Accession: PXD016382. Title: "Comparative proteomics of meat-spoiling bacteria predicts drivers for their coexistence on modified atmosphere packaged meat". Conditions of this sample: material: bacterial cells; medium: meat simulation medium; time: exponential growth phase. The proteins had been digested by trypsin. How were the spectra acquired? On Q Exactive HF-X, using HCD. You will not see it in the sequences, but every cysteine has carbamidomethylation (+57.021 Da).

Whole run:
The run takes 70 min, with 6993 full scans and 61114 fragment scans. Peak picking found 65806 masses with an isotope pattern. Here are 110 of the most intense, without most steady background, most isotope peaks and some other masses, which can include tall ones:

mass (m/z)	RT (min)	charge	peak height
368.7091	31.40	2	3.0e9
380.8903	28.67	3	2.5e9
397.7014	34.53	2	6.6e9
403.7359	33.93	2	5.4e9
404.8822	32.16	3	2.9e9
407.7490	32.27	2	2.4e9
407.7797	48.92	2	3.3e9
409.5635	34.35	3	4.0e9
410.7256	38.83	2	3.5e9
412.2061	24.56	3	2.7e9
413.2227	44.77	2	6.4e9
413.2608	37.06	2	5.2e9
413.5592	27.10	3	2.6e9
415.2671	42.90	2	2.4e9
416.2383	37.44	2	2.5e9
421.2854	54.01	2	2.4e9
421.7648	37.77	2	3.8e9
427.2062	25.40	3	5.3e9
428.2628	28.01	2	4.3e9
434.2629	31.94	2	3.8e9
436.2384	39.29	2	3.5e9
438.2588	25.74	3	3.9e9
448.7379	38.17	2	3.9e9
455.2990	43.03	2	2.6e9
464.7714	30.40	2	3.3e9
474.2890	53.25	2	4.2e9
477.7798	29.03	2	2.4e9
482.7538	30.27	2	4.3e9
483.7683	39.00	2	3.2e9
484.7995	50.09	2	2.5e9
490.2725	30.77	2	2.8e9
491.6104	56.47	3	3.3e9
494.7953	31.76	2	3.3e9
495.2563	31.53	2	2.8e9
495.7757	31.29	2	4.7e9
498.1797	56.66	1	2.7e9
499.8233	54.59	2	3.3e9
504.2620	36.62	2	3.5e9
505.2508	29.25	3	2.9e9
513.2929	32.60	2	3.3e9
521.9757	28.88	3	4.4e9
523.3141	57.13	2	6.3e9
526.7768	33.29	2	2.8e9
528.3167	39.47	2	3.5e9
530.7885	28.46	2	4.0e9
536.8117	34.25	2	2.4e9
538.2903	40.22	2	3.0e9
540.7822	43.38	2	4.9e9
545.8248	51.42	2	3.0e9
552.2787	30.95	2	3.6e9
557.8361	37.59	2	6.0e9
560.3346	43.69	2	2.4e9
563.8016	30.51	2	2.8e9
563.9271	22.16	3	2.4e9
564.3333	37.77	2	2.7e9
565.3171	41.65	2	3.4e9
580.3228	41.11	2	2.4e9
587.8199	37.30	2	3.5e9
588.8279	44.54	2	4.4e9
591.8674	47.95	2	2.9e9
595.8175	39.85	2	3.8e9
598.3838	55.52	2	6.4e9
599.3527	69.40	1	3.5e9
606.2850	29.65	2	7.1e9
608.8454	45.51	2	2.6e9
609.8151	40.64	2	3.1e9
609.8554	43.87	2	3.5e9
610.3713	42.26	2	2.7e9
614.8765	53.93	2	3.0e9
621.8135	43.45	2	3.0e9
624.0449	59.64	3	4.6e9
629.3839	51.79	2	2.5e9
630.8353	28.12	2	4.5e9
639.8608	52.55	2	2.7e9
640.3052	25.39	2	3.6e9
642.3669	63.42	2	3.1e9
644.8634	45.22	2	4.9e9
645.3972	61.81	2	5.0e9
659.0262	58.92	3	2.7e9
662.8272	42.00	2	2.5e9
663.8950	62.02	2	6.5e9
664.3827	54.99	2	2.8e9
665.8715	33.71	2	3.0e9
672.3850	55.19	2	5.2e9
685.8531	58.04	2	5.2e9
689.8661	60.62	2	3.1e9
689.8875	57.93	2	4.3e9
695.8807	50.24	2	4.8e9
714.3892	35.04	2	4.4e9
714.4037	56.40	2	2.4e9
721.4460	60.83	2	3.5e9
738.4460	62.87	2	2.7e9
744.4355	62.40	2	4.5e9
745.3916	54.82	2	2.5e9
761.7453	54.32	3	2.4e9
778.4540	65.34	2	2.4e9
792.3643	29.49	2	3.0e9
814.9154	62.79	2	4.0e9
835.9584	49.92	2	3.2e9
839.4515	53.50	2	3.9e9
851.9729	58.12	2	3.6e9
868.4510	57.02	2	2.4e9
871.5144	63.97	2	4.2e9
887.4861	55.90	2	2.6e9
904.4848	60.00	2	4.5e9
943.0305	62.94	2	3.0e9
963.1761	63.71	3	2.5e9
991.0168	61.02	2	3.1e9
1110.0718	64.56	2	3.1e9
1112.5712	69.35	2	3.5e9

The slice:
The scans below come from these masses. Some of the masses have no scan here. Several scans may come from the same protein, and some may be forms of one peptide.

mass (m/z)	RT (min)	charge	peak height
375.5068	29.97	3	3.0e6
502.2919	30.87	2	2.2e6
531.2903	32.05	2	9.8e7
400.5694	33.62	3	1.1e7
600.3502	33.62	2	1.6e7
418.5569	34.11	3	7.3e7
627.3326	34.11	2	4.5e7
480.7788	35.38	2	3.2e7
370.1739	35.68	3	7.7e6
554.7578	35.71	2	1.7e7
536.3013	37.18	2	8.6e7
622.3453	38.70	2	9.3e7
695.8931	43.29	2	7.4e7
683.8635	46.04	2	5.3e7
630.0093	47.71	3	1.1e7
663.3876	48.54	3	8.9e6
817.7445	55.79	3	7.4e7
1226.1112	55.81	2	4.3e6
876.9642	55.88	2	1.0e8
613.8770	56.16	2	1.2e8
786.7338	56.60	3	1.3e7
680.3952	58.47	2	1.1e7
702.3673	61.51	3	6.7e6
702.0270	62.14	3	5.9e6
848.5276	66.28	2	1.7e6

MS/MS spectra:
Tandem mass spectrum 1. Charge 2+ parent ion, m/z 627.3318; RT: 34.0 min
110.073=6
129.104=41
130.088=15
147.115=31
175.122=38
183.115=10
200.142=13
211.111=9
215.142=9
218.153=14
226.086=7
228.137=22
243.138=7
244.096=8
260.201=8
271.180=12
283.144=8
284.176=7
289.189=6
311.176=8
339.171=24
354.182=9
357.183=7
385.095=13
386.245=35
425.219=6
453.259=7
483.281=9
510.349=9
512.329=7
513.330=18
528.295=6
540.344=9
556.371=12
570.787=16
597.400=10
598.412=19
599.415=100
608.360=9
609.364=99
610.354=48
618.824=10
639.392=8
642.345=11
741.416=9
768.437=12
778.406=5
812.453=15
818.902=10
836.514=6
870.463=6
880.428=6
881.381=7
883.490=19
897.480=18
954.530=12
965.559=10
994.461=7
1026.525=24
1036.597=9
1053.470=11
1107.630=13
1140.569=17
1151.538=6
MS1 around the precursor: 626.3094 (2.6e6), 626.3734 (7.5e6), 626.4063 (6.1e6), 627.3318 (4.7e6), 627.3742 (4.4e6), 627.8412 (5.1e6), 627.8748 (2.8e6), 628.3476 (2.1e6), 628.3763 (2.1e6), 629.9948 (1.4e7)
Peptide call: INEEEEHLLK
How sure: very high
Marked peaks: [(147.115, "y1"), (260.201, "y2"), (510.349, "y4"), (639.392, "y5"), (768.437, "y6"), (897.480, "y7"), (1026.525, "y8"), (1140.569, "y9"), (570.787, "y9++"), (228.137, "b2"), (357.183, "b3"), (881.381, "b7"), (994.461, "b8"), (129.104, "y1-H2O"), (130.088, "y1-NH3"), (211.111, "b2-NH3"), (339.171, "b3-H2O"), (200.142, "a2"), (618.824, "precursor-NH3++"), (110.073, "Imm-H")]
Apparently also in the isolation window: AGATAAAVWTAHK (2+), giving y2 284.176, y5 642.345, y6 741.416, y7 812.453, y8 883.490, y9 954.530

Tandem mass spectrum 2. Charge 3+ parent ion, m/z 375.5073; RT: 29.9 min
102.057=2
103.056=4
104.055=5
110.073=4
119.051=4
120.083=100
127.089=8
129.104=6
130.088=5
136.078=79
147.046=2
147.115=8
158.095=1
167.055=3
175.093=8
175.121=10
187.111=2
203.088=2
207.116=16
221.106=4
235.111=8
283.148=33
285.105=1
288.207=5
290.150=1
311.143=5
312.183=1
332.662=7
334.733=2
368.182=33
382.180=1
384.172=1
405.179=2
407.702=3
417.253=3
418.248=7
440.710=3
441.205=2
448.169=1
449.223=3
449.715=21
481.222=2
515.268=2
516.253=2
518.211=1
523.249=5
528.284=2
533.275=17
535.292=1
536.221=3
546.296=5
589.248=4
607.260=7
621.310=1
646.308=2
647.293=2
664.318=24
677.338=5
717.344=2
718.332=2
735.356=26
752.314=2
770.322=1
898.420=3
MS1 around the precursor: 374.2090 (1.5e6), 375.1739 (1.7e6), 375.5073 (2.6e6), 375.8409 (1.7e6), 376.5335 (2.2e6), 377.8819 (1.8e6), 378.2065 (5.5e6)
Peptide call: YM[+15.9949]HMEELR
How sure: very high
Marked peaks: [(175.121, "y1"), (288.207, "y2"), (417.253, "y3"), (546.296, "y4"), (677.338, "y5"), (407.702, "y6++"), (481.222, "y7++"), (448.169, "b3"), (158.095, "y1-NH3"), (528.284, "y4-H2O"), (449.223, "y7-CH4SO++"), (384.172, "b3-CH4SO"), (102.057, "Imm-E"), (104.055, "Imm-M"), (110.073, "Imm-H"), (136.078, "Imm-Y")]

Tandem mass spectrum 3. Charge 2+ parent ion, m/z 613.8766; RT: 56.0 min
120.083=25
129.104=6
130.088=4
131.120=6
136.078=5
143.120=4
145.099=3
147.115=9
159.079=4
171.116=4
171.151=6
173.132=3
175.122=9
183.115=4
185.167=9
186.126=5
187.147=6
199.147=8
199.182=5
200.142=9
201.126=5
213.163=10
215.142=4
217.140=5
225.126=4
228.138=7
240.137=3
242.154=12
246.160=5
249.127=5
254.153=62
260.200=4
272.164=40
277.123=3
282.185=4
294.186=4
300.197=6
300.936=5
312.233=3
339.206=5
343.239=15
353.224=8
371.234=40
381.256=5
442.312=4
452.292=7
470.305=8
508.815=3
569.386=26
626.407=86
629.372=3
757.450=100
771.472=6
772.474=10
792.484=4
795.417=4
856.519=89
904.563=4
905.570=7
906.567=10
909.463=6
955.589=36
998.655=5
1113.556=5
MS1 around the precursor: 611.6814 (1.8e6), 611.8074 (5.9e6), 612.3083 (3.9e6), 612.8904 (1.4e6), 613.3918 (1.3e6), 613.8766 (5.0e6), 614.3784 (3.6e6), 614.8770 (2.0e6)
Peptide call: ASIVVMGPLLAR
How sure: very high
Marked peaks: [(175.122, "y1"), (246.160, "y2"), (569.386, "y5"), (626.407, "y6"), (757.450, "y7"), (856.519, "y8"), (955.589, "y9"), (159.079, "b2"), (272.164, "b3"), (371.234, "b4"), (470.305, "b5"), (254.153, "b3-H2O"), (353.224, "b4-H2O"), (452.292, "b5-H2O"), (343.239, "a4"), (442.312, "a5"), (171.151, "int(VV-CO)"), (173.132, "int(SI-CO)"), (183.115, "int(SI-H2O)"), (185.167, "int(IV-CO)"), (199.147, "int(VV)"), (201.126, "int(SI)"), (213.163, "int(IV)"), (282.185, "int(SIV-H2O)"), (300.197, "int(SIV)"), (312.233, "int(IVV)"), (381.256, "int(GPLL)")]

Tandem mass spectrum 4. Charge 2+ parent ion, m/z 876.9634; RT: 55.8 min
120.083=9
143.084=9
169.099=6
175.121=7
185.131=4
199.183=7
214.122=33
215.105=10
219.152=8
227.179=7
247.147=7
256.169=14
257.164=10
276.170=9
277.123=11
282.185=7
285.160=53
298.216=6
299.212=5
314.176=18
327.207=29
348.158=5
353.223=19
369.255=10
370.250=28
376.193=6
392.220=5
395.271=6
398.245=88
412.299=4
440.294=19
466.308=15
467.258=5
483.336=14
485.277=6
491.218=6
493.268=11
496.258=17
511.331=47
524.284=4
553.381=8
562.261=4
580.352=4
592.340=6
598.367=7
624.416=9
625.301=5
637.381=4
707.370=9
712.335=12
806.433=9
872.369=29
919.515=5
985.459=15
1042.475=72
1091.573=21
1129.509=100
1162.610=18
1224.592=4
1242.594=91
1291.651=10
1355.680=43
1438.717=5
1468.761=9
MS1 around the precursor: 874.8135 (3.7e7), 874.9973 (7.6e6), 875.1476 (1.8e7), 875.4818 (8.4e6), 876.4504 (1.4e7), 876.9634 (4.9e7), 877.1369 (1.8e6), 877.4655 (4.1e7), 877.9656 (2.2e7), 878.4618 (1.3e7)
Peptide call: AAAALILSGLCSEGYTR
How sure: very high
Marked peaks: [(175.121, "y1"), (276.170, "y2"), (496.258, "y4"), (625.301, "y5"), (712.335, "y6"), (872.369, "y7"), (985.459, "y8"), (1042.475, "y9"), (1129.509, "y10"), (1242.594, "y11"), (1355.680, "y12"), (1468.761, "y13"), (143.084, "b2"), (214.122, "b3"), (285.160, "b4"), (398.245, "b5"), (511.331, "b6"), (624.416, "b7"), (1224.592, "y11-H2O"), (257.164, "a4"), (370.250, "a5"), (483.336, "a6"), (185.131, "int(AL)"), (199.183, "int(LI-CO)"), (227.179, "int(LI)"), (256.169, "int(AAL)"), (298.216, "int(ALI)"), (327.207, "int(AAAL)"), (369.255, "int(AALI)")]
Apparently also in the isolation window: VDVFEAGDIVDVTGTSK (2+), giving b2 215.105, b3 314.176, y4 392.220, y5 493.268, y6 592.340, y7 707.370, y8 806.433, y11 1091.573, y12 1162.610, y13 1291.651, y14 1438.717

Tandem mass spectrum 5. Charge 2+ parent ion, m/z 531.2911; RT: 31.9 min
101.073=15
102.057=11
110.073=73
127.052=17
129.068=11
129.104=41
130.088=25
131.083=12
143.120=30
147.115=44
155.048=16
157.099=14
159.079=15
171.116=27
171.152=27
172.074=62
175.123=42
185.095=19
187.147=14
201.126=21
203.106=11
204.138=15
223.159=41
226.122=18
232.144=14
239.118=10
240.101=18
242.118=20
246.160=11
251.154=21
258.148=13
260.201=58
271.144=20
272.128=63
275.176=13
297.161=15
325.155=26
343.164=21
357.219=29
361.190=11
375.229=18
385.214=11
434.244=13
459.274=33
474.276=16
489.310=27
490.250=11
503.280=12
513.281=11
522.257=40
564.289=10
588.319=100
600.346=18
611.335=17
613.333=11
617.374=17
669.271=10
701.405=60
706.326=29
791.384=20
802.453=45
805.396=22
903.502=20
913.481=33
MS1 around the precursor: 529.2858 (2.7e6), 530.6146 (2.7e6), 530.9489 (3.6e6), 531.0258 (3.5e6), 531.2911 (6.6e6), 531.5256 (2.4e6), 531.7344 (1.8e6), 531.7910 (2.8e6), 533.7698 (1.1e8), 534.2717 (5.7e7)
Peptide call: GTTTIENVAR
How sure: high
Not ruled out: GTTTLENVAR - very low
These differ only by I and L, which have the same mass.
Marked peaks (top candidate): [(175.123, "y1"), (246.160, "y2"), (459.274, "y4"), (588.319, "y5"), (701.405, "y6"), (802.453, "y7"), (903.502, "y8"), (159.079, "b2"), (242.118, "b3-H2O"), (343.164, "b4-H2O"), (131.083, "a2"), (102.057, "Imm-E")]

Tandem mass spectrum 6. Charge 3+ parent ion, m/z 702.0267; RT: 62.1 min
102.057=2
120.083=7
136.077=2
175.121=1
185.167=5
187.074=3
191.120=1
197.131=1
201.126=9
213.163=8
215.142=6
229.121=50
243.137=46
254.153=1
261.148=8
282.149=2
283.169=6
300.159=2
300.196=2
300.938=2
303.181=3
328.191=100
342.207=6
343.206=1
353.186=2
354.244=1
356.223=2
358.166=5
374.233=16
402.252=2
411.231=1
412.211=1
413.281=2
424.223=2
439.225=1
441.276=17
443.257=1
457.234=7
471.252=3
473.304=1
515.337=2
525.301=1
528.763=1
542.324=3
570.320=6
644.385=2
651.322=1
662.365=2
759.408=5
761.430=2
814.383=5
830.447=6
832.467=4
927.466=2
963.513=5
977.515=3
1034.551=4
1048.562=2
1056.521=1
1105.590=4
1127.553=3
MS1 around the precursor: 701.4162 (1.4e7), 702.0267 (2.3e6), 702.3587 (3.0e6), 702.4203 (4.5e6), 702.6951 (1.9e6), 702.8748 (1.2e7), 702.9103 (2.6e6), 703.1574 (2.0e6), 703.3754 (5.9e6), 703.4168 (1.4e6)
Peptide call: VHIEN[+0.9840]GYIEAFADELVGAR
How sure: moderate
Marked peaks: [(175.121, "y1"), (303.181, "y3"), (402.252, "y4"), (515.337, "y5"), (644.385, "y6"), (759.408, "y7"), (830.447, "y8"), (977.515, "y9"), (1048.562, "y10"), (651.322, "b6"), (814.383, "b7"), (927.466, "b8"), (1056.521, "b9"), (528.763, "b9++"), (1127.553, "b10"), (102.057, "Imm-E"), (120.083, "Imm-F"), (136.077, "Imm-Y")]

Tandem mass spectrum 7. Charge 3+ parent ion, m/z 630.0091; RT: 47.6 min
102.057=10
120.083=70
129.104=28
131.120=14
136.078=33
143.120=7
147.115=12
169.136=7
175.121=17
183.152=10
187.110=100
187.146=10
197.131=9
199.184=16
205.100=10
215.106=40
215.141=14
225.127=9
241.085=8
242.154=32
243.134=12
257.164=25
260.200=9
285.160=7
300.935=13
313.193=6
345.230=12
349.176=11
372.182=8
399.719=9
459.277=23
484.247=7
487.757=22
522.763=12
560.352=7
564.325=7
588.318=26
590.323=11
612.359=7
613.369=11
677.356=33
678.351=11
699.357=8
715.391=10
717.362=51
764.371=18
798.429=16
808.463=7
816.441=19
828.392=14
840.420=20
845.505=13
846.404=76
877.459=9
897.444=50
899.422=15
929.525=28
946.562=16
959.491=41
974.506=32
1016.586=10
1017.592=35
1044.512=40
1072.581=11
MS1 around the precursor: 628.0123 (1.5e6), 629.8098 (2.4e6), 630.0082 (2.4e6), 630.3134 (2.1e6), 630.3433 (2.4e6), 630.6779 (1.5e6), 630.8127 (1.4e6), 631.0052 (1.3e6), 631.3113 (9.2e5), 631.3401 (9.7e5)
Peptide call: LKEMNVTIIEEENGLR
How sure: very high
Marked peaks: [(175.121, "y1"), (345.230, "y3"), (459.277, "y4"), (588.318, "y5"), (717.362, "y6"), (846.404, "y7"), (959.491, "y8"), (1072.581, "y9"), (715.391, "b6"), (816.441, "b7"), (929.525, "b8"), (699.357, "y6-H2O"), (828.392, "y7-H2O"), (798.429, "b7-H2O"), (399.719, "b7-H2O++"), (285.160, "int(NGL)"), (372.182, "int(IEE)"), (102.057, "Imm-E")]
Apparently also in the isolation window: DVFGYSLQSDK (2+), giving y1 147.115, b2 215.106, y3 349.176, y5 590.323, y6 677.356, y7 840.420, y8 897.444, y9 1044.512

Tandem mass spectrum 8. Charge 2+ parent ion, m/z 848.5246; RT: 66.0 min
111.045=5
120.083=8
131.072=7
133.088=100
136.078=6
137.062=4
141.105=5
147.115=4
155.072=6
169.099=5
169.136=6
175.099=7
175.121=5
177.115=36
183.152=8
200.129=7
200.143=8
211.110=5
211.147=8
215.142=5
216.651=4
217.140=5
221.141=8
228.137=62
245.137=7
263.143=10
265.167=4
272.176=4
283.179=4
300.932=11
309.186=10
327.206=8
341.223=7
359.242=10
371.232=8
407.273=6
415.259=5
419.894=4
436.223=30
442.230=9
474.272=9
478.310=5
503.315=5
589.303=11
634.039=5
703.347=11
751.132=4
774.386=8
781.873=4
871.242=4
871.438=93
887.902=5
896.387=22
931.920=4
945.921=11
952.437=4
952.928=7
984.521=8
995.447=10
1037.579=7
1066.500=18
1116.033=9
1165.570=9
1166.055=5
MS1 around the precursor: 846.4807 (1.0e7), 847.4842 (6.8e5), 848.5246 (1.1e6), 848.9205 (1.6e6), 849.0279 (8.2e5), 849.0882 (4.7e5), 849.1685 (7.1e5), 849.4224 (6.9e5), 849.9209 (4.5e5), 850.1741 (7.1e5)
Peptide call: unidentified

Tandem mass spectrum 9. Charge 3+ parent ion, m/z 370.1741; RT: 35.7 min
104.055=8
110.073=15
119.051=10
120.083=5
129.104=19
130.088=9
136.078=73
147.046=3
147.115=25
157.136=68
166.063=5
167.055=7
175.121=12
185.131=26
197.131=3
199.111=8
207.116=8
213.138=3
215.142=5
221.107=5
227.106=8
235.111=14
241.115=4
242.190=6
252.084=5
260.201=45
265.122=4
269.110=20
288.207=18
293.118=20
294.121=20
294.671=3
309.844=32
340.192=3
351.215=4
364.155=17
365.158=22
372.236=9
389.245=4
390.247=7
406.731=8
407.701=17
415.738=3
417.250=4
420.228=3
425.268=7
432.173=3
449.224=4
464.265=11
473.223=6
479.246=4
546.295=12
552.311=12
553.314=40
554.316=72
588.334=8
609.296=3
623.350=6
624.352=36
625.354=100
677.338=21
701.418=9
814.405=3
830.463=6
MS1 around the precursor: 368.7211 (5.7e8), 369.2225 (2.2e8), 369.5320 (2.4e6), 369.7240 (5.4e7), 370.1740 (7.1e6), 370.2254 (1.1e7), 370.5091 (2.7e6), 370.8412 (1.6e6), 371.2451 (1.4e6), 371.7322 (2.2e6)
Compared with scan 2, this peptide measures about 16.00 Da lighter. The peaks in common include scan 2's y1, y2, y3, y4, y5 and y6++. Shifted by that mass, divided by the ion's charge: scan 2's b3 to 432.173, y7++ to 473.223.
Peptide call: YMHMEELR
How sure: very high
Marked peaks: [(175.121, "y1"), (288.207, "y2"), (417.250, "y3"), (546.295, "y4"), (677.338, "y5"), (814.405, "y6"), (407.701, "y6++"), (473.223, "y7++"), (432.173, "b3"), (104.055, "Imm-M"), (110.073, "Imm-H"), (136.078, "Imm-Y")]

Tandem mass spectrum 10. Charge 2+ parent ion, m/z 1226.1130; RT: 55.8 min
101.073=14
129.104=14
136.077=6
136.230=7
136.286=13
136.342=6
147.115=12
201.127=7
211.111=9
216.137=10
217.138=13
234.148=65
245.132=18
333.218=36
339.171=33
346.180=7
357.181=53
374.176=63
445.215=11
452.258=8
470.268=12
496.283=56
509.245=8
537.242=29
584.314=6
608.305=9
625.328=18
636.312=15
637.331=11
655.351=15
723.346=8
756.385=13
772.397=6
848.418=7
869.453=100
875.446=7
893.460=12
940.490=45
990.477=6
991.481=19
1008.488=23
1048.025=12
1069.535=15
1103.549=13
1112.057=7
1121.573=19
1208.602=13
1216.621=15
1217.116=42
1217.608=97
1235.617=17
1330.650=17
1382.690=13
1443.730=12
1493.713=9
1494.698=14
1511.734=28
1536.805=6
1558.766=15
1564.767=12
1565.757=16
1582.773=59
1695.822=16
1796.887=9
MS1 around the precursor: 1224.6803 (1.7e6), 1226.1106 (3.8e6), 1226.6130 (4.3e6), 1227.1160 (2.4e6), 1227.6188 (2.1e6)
Peptide call: EVQINATHDLNFEAPFEYVSK
How sure: very high
Marked peaks: [(147.115, "y1"), (234.148, "y2"), (333.218, "y3"), (496.283, "y4"), (625.328, "y5"), (772.397, "y6"), (869.453, "y7"), (940.490, "y8"), (1069.535, "y9"), (1330.650, "y11"), (1443.730, "y12"), (1558.766, "y13"), (1695.822, "y14"), (848.418, "y14++"), (1796.887, "y15"), (991.481, "y17++"), (1048.025, "y18++"), (1112.057, "y19++"), (357.181, "b3"), (470.268, "b4"), (584.314, "b5"), (655.351, "b6"), (893.460, "b8"), (1008.488, "b9"), (1121.573, "b10"), (1235.617, "b11"), (1382.690, "b12"), (1511.734, "b13"), (1582.773, "b14"), (129.104, "y1-H2O"), (216.137, "y2-H2O"), (608.305, "y5-NH3"), (211.111, "b2-H2O"), (339.171, "b3-H2O"), (452.258, "b4-H2O"), (875.446, "b8-H2O"), (990.477, "b9-H2O"), (1217.608, "b11-H2O"), (1493.713, "b13-H2O"), (1494.698, "b13-NH3"), (1564.767, "b14-H2O"), (1565.757, "b14-NH3"), (201.127, "a2"), (1217.116, "precursor-H2O++"), (217.138, "int(PF-CO)"), (245.132, "int(PF)"), (374.176, "int(PFE)"), (445.215, "int(FEAP)"), (537.242, "int(PFEY)"), (636.312, "int(PFEYV)"), (723.346, "int(PFEYVS)"), (101.073, "Imm-Q"), (136.077, "Imm-Y")]

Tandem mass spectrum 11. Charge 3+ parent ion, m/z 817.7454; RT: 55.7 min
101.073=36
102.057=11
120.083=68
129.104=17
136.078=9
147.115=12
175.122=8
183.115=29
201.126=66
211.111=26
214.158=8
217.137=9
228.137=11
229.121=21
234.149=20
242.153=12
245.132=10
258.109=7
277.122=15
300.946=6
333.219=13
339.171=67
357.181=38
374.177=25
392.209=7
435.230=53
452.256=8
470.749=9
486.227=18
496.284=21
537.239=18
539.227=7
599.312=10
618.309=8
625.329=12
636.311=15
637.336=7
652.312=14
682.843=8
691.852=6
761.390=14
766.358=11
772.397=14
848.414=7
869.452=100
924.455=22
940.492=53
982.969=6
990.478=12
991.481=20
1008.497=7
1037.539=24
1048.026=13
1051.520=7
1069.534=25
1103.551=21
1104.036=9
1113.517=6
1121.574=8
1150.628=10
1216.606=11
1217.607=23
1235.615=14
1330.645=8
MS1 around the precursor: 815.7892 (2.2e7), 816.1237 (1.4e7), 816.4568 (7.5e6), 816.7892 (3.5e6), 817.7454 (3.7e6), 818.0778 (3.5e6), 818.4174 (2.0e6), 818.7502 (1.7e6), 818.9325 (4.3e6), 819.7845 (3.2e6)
Same neutral mass as scan 10, in a different charge state and at about the same time. Recurring here: that scan's y6, y7, y8, y9, y11, y14++, y17++ and y18++.
Peptide call: EVQINATHDLNFEAPFEYVSK
How sure: very high
Marked peaks: [(147.115, "y1"), (234.149, "y2"), (333.219, "y3"), (496.284, "y4"), (625.329, "y5"), (772.397, "y6"), (869.452, "y7"), (435.230, "y7++"), (940.492, "y8"), (470.749, "y8++"), (1069.534, "y9"), (1216.606, "y10"), (1330.645, "y11"), (848.414, "y14++"), (991.481, "y17++"), (1048.026, "y18++"), (229.121, "b2"), (357.181, "b3"), (1008.497, "b9"), (1121.574, "b10"), (1235.615, "b11"), (618.309, "b11++"), (691.852, "b12++"), (129.104, "y1-H2O"), (1051.520, "y9-H2O"), (982.969, "y17-NH3++"), (211.111, "b2-H2O"), (339.171, "b3-H2O"), (452.256, "b4-H2O"), (637.336, "b6-H2O"), (990.478, "b9-H2O"), (1217.607, "b11-H2O"), (682.843, "b12-H2O++"), (102.057, "a1"), (201.126, "a2"), (214.158, "int(QI-CO)"), (217.137, "int(PF-CO)"), (228.137, "int(VQ)"), (242.153, "int(QI)"), (245.132, "int(PF)"), (277.122, "int(FE)"), (374.177, "int(PFE)"), (537.239, "int(PFEY)"), (636.311, "int(PFEYV)"), (101.073, "Imm-Q"), (120.083, "Imm-F"), (136.078, "Imm-Y")]
Apparently also in the isolation window: DIQEILYSEQELR (2+), giving y1 175.122, b4 486.227, b5 599.312, y6 761.390, y7 924.455, y8 1037.539, y9 1150.628

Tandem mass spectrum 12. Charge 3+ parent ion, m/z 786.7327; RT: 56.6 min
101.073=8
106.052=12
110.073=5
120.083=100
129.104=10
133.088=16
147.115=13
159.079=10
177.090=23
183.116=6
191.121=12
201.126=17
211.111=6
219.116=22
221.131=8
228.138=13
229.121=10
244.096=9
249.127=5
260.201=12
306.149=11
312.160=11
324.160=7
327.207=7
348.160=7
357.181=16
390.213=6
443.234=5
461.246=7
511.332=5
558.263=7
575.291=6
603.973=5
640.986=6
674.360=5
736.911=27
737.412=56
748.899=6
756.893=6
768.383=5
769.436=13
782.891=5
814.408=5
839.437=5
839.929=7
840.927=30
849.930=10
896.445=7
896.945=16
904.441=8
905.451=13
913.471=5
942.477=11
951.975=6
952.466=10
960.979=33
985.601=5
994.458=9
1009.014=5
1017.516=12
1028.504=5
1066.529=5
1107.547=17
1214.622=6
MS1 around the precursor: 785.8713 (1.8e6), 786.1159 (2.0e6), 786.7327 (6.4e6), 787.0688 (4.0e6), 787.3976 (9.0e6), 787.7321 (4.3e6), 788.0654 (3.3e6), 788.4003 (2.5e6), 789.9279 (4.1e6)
Peptide call: INEEEEHLLKEAELDQIFAS isolated at M+1
How sure: very high
Marked peaks: [(106.052, "y1"), (177.090, "y2"), (324.160, "y3"), (228.138, "b2"), (357.181, "b3"), (994.458, "b8"), (1107.547, "b9"), (782.891, "b13++"), (839.437, "b14++"), (896.945, "b15++"), (960.979, "b16++"), (1017.516, "b17++"), (159.079, "y2-H2O"), (306.149, "y3-H2O"), (211.111, "b2-NH3"), (951.975, "b16-H2O++"), (952.466, "b16-NH3++"), (1009.014, "b17-NH3++"), (191.121, "int(FA-CO)"), (201.126, "int(LD-CO)"), (219.116, "int(FA)"), (229.121, "int(LD)"), (244.096, "int(NE)"), (101.073, "Imm-Q"), (110.073, "Imm-H"), (120.083, "Imm-F")]

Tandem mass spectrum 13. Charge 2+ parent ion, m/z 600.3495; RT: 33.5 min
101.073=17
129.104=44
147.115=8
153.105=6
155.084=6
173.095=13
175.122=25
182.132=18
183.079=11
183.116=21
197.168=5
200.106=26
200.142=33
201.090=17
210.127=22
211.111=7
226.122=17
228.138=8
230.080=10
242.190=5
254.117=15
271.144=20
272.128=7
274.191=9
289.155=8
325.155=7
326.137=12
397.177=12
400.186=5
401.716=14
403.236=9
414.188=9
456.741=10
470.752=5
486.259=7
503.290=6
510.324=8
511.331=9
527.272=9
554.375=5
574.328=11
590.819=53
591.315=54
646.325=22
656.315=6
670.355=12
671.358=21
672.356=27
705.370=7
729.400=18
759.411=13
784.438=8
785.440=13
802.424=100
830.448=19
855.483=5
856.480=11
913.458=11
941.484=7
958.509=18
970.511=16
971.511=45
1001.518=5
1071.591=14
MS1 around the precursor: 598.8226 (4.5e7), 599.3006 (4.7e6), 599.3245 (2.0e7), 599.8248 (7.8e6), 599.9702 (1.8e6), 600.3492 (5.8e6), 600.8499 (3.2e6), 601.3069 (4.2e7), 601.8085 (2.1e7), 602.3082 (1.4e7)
Peptide call: KLQALGADVER
How sure: high
Marked peaks: [(175.122, "y1"), (403.236, "y3"), (646.325, "y6"), (759.411, "y7"), (830.448, "y8"), (958.509, "y9"), (1071.591, "y10"), (242.190, "b2"), (554.375, "b5"), (941.484, "y9-NH3"), (470.752, "y9-H2O++"), (101.073, "Imm-Q")]
Apparently also in the isolation window: EAAQPMANIEK (2+), giving y1 147.115, b2 201.090, b3 272.128, b4 400.186, y4 503.290, y5 574.328, y6 705.370, y7 802.424, y9 1001.518

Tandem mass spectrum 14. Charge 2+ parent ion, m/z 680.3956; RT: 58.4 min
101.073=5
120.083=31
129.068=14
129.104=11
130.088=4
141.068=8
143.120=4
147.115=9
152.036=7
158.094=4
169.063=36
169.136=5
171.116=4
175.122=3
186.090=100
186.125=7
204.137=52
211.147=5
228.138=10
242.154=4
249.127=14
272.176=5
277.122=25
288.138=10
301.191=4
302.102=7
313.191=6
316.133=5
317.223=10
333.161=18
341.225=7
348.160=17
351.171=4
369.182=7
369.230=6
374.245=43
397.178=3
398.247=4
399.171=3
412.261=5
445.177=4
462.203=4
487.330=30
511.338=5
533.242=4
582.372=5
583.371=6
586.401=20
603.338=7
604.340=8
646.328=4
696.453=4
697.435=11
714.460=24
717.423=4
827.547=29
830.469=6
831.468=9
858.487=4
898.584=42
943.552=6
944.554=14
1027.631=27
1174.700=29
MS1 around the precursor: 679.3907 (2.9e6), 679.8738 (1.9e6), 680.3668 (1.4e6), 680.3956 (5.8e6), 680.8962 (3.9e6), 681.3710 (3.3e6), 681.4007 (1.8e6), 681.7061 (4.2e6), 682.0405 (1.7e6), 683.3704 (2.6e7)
Peptide call: GQFEALQVLGIGK
How sure: low
Not ruled out: GQFEAIQVLGIGK - low
These differ only by I and L, which have the same mass.
Marked peaks (top candidate): [(147.115, "y1"), (204.137, "y2"), (317.223, "y3"), (374.245, "y4"), (487.330, "y5"), (586.401, "y6"), (714.460, "y7"), (827.547, "y8"), (898.584, "y9"), (1027.631, "y10"), (1174.700, "y11"), (186.090, "b2"), (333.161, "b3"), (462.203, "b4"), (533.242, "b5"), (646.328, "b6"), (129.104, "y1-H2O"), (130.088, "y1-NH3"), (186.125, "y2-H2O"), (697.435, "y7-NH3"), (169.063, "b2-NH3"), (316.133, "b3-NH3"), (445.177, "b4-NH3"), (158.094, "a2"), (143.120, "int(LG-CO)"), (171.116, "int(LG)"), (228.138, "int(QV)"), (242.154, "int(LQ)"), (249.127, "int(FE-CO)"), (277.122, "int(FE)"), (313.191, "int(ALQ)"), (341.225, "int(LQV)"), (348.160, "int(FEA)"), (398.247, "int(QVLG)"), (412.261, "int(ALQV)"), (101.073, "Imm-Q"), (120.083, "Imm-F")]

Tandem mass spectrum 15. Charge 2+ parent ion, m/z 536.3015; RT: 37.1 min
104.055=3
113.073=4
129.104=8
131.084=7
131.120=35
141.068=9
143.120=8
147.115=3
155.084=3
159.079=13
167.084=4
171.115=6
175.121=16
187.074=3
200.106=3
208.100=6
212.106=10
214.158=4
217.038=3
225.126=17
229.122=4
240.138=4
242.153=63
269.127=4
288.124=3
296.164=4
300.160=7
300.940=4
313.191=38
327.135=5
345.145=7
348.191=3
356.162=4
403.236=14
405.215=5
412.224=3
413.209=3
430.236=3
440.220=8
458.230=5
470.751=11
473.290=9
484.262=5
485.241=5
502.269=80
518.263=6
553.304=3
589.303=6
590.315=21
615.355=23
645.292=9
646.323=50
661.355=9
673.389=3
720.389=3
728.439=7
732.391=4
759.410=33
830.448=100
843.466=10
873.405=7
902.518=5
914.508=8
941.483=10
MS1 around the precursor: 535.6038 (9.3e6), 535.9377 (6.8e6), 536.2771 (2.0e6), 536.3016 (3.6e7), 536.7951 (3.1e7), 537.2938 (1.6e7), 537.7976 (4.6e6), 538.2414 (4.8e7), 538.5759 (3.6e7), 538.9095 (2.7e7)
Relative to scan 13, this peptide measures about 128.10 Da lighter. The peaks in common include scan 13's y1, y3, y6, y7 and y8.
Peptide call: LQALGADVER
How sure: very high
Marked peaks: [(175.121, "y1"), (403.236, "y3"), (518.263, "y4"), (589.303, "y5"), (646.323, "y6"), (759.410, "y7"), (830.448, "y8"), (242.153, "b2"), (313.191, "b3"), (941.483, "y9-NH3"), (470.751, "y9-H2O++"), (225.126, "b2-NH3"), (296.164, "b3-NH3"), (214.158, "a2"), (143.120, "int(LG-CO)"), (171.115, "int(LG)"), (187.074, "int(AD)"), (200.106, "int(QA)"), (229.122, "int(VE)")]
Apparently also in the isolation window: GTADLLPGNSK (2+), giving y1 147.115, b2 159.079, b4 345.145, y3 348.191, y4 405.215, b5 458.230, y5 502.269, y6 615.355, y7 728.439, y8 843.466, y9 914.508

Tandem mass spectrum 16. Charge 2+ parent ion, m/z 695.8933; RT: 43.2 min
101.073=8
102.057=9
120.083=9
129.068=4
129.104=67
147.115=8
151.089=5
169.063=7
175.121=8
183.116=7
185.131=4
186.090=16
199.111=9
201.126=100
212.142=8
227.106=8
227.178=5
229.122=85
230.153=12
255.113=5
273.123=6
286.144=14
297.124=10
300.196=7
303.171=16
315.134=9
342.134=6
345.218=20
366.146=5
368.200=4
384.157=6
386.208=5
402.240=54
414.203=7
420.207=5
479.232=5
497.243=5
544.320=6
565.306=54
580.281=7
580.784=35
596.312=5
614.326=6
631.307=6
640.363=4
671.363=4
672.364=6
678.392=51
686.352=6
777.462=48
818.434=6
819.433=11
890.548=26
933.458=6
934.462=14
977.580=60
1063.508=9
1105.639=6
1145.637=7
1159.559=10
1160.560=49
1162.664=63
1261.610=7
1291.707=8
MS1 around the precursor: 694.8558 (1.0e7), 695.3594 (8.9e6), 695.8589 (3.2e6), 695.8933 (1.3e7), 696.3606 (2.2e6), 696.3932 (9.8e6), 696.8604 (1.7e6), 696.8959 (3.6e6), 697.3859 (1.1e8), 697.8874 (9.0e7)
Peptide call: VEGQSLVIYGPTK
How sure: very high
Marked peaks: [(147.115, "y1"), (345.218, "y3"), (402.240, "y4"), (565.306, "y5"), (678.392, "y6"), (777.462, "y7"), (890.548, "y8"), (977.580, "y9"), (1105.639, "y10"), (1162.664, "y11"), (1291.707, "y12"), (229.122, "b2"), (286.144, "b3"), (414.203, "b4"), (614.326, "b6"), (129.104, "y1-H2O"), (230.153, "y2-H2O"), (544.320, "y10-H2O++"), (1145.637, "y11-NH3"), (596.312, "b6-H2O"), (201.126, "a2"), (386.208, "a4"), (186.090, "int(GQ)"), (199.111, "int(PT)"), (255.113, "int(GQS-H2O)"), (273.123, "int(GQS)"), (297.124, "int(EGQ-H2O)"), (300.196, "int(SLV)"), (315.134, "int(EGQ)"), (101.073, "Imm-Q"), (102.057, "Imm-E")]
Apparently also in the isolation window: KTPEDFGYYIR (2+), giving y1 175.121, y5 671.363, y6 818.434, y7 933.458, y9 1159.559

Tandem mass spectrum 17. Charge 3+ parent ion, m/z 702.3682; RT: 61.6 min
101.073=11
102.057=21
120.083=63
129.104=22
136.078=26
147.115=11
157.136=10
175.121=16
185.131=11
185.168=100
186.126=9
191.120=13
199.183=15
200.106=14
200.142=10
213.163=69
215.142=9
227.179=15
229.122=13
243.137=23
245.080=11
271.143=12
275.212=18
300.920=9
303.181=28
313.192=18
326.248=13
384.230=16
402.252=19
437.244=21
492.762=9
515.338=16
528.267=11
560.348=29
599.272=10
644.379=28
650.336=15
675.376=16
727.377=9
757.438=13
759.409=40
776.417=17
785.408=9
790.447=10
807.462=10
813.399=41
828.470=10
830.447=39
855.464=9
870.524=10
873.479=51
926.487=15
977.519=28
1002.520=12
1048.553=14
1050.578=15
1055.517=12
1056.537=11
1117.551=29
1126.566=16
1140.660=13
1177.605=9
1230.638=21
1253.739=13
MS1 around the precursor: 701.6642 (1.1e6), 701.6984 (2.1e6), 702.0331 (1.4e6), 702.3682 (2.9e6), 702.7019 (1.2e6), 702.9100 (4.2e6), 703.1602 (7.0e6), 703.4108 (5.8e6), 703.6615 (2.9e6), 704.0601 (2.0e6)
Peptide call: VHIENGYIEAFADELVGAR isolated at M+2
How sure: very high
Marked peaks: [(175.121, "y1"), (303.181, "y3"), (402.252, "y4"), (515.338, "y5"), (644.379, "y6"), (759.409, "y7"), (830.447, "y8"), (977.519, "y9"), (1048.553, "y10"), (1177.605, "y11"), (727.377, "y13++"), (1002.520, "y18++"), (650.336, "b6"), (813.399, "b7"), (926.487, "b8"), (1055.517, "b9"), (528.267, "b9++"), (1126.566, "b10"), (785.408, "a7"), (102.057, "Imm-E"), (120.083, "Imm-F"), (136.078, "Imm-Y")]

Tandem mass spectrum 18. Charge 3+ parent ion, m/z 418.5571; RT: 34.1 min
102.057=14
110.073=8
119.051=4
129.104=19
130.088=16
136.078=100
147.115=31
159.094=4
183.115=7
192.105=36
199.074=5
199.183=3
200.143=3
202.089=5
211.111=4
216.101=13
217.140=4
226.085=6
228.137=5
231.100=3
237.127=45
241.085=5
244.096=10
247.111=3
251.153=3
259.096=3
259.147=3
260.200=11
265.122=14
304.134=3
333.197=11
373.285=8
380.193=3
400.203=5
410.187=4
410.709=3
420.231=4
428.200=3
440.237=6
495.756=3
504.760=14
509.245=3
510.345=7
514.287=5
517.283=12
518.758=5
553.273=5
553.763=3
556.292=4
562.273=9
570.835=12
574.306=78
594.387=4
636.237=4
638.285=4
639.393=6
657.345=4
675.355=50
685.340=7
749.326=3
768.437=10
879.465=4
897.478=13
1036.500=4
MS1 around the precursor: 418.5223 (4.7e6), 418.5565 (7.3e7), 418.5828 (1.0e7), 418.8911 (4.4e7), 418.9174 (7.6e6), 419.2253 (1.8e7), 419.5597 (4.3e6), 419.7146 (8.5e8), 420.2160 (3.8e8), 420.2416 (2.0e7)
Same neutral mass as scan 1, in a different charge state and at about the same time. Shared peaks include that scan's b2, y1, y2, y4, y5, y6 and y7.
Peptide call: INEEEEHLLK
How sure: very high
Marked peaks: [(147.115, "y1"), (260.200, "y2"), (373.285, "y3"), (510.345, "y4"), (639.393, "y5"), (768.437, "y6"), (897.478, "y7"), (228.137, "b2"), (129.104, "y1-H2O"), (130.088, "y1-NH3"), (879.465, "y7-H2O"), (440.237, "y7-H2O++"), (504.760, "y8-H2O++"), (562.273, "y9-NH3++"), (211.111, "b2-NH3"), (200.143, "a2"), (509.245, "int(EEHL)"), (102.057, "Imm-E"), (110.073, "Imm-H")]

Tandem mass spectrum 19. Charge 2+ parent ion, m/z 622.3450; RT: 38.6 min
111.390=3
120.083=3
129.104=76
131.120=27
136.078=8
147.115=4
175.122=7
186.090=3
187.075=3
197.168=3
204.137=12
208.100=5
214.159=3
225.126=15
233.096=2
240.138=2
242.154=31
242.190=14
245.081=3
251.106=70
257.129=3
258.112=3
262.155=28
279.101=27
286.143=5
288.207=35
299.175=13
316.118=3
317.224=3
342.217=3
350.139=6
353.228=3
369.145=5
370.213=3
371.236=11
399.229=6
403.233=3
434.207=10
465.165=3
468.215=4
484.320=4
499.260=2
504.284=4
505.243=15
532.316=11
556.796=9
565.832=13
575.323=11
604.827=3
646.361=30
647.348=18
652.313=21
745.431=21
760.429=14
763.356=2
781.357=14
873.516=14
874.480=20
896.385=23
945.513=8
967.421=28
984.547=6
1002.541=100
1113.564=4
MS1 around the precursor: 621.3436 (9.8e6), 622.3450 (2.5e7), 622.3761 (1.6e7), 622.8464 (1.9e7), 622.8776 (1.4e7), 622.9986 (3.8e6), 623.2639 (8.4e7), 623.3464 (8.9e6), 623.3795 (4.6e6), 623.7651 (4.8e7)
Peptide call: LQGAEVAATDLR
How sure: very high
Marked peaks: [(175.122, "y1"), (288.207, "y2"), (403.233, "y3"), (504.284, "y4"), (575.323, "y5"), (646.361, "y6"), (745.431, "y7"), (874.480, "y8"), (945.513, "y9"), (1002.541, "y10"), (242.154, "b2"), (299.175, "b3"), (370.213, "b4"), (499.260, "b5"), (1113.564, "y11-NH3"), (556.796, "y11-H2O++"), (225.126, "b2-NH3"), (214.159, "a2"), (342.217, "a4"), (257.129, "int(QGA)"), (258.112, "int(GAE)")]
Apparently also in the isolation window: LKELIDGGTIGK (2+), giving y1 147.115, y2 204.137, b2 242.190, y3 317.224, b3 371.236, b4 484.320, y6 532.316, y7 647.348, y8 760.429, y9 873.516

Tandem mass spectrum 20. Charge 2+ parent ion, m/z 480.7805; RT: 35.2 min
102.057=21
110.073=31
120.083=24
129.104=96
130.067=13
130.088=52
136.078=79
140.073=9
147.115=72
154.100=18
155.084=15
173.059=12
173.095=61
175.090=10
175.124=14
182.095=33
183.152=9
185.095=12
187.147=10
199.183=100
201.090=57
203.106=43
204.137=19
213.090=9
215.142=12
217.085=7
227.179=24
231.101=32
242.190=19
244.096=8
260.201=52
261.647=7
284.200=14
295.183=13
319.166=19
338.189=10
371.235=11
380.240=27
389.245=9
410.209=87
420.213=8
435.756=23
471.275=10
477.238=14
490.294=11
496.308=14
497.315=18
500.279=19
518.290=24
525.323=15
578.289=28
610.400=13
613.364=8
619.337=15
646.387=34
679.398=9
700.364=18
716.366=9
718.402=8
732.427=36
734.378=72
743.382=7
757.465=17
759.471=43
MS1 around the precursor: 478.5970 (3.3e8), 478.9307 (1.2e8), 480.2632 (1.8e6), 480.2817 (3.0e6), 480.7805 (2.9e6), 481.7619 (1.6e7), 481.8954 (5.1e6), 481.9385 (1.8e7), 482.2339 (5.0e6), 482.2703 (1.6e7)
Peptide call: LGLSENTVK
How sure: very low
Not ruled out: LLGSENTVK - very low
The peaks leave doubt about the order of one residue pair.
Marked peaks (top candidate): [(147.115, "y1"), (284.200, "b3"), (371.235, "b4"), (500.279, "b5"), (130.088, "y1-NH3")]

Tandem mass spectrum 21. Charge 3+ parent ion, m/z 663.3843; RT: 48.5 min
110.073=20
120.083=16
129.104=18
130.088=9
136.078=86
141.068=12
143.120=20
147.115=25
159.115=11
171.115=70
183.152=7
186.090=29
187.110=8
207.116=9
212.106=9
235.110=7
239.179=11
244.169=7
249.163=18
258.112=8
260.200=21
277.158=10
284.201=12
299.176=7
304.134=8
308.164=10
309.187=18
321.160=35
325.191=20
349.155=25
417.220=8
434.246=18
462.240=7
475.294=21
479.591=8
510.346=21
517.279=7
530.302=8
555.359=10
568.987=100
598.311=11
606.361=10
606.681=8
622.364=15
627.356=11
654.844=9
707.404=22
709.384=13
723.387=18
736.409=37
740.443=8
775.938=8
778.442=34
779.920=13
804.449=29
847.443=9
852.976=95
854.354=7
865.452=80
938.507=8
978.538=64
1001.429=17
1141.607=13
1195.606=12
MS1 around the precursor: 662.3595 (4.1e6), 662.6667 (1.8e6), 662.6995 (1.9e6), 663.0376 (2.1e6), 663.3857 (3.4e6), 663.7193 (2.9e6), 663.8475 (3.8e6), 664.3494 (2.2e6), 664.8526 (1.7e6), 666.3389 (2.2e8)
Peptide call: VALPGGCAIGTRPIDLHLK
How sure: high
Marked peaks: [(147.115, "y1"), (260.200, "y2"), (510.346, "y4"), (775.938, "y14++"), (804.449, "y15++"), (852.976, "y16++"), (568.987, "y16+++"), (606.681, "y17+++"), (171.115, "b2"), (284.201, "b3"), (129.104, "y1-H2O"), (130.088, "y1-NH3"), (143.120, "a2"), (212.106, "int(PGG)"), (325.191, "int(LPGG)"), (110.073, "Imm-H")]
Apparently also in the isolation window: GGAYLENFSQLK (2+), giving b3 186.090, b4 349.155, b5 462.240, y4 475.294, y5 622.364, y6 736.409, y7 865.452, y8 978.538, y9 1141.607

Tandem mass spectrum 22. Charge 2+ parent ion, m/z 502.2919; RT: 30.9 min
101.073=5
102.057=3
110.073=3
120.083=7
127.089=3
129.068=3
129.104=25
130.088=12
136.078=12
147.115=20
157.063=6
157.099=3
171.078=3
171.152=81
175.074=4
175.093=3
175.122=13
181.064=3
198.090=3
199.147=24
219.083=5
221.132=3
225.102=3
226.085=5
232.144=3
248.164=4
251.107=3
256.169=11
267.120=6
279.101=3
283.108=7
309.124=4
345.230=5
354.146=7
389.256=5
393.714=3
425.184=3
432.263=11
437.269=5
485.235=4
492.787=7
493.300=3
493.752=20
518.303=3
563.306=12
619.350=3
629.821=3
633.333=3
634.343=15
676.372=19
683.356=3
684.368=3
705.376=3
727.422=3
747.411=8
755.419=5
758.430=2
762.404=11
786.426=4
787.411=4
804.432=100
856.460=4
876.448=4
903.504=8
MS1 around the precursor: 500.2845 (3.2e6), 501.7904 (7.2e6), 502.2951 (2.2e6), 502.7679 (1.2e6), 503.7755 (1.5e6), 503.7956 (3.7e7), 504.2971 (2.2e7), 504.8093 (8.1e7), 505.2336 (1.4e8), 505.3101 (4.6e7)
Peptide call: VVGAGTETIR isolated at M+1
How sure: very high
Marked peaks: [(175.122, "y1"), (389.256, "y3"), (518.303, "y4"), (619.350, "y5"), (676.372, "y6"), (747.411, "y7"), (804.432, "y8"), (903.504, "y9"), (199.147, "b2"), (256.169, "b3"), (786.426, "y8-H2O"), (787.411, "y8-NH3"), (393.714, "y8-H2O++"), (171.152, "a2"), (492.787, "precursor-H2O++"), (101.073, "int(GA-CO)"), (129.068, "int(GA)"), (129.104, "int(VG-CO)"), (157.099, "int(VG)"), (102.057, "Imm-E")]

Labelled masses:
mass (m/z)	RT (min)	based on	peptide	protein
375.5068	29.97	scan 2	YM[+15.9949]HMEELR	murA
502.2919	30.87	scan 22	VVGAGTETIR isolated at M+1	murA
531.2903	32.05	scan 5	GTTTIENVAR	murA
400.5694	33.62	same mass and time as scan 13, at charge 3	KLQALGADVER	murA
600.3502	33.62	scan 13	KLQALGADVER	murA
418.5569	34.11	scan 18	INEEEEHLLK	murA
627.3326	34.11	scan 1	INEEEEHLLK	murA
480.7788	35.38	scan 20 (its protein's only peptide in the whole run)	LGLSENTVK (only a guess)	Putative two component transcriptional regulator (A0A2X0QLJ8), if the peptide is right (rests on one peptide)
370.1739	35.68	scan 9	YMHMEELR	murA
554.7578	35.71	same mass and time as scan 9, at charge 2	YMHMEELR	murA
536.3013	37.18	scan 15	LQALGADVER	murA
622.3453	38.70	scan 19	LQGAEVAATDLR	murA
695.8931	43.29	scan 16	VEGQSLVIYGPTK	murA
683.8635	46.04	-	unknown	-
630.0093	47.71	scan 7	LKEMNVTIIEEENGLR	murA
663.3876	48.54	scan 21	VALPGGCAIGTRPIDLHLK	murA
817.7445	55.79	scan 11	EVQINATHDLNFEAPFEYVSK	murA
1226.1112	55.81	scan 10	EVQINATHDLNFEAPFEYVSK	murA
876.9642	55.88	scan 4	AAAALILSGLCSEGYTR	murA
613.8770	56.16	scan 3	ASIVVMGPLLAR	murA
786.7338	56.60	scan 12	INEEEEHLLKEAELDQIFAS isolated at M+1	murA
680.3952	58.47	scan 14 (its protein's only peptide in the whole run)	GQFEALQVLGIGK (I or L uncertain)	Amino acid ABC transporter permease (A0A7Z8CY21) (rests on one peptide)
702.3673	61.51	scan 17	VHIENGYIEAFADELVGAR isolated at M+2	murA
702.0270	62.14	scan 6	VHIEN[+0.9840]GYIEAFADELVGAR (uncertain)	murA, if the peptide is right
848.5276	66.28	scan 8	unknown	-

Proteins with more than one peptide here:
- Scans 1, 2, 3, 4, 5, 7, 9, 10, 11, 12, 13, 15, 16, 17, 18, 19, 21 and 22: 15 peptides of UDP-N-acetylglucosamine 1-carboxyvinyltransferase (murA, A0A2R7ZYJ7). These scans cover residues 73-93, 96-107, 113-131, 140-158, 181-190, 208-217, 269-284, 334-341, 349-390 and 407-437 of its 437 residues. Scan 6 may belong here too.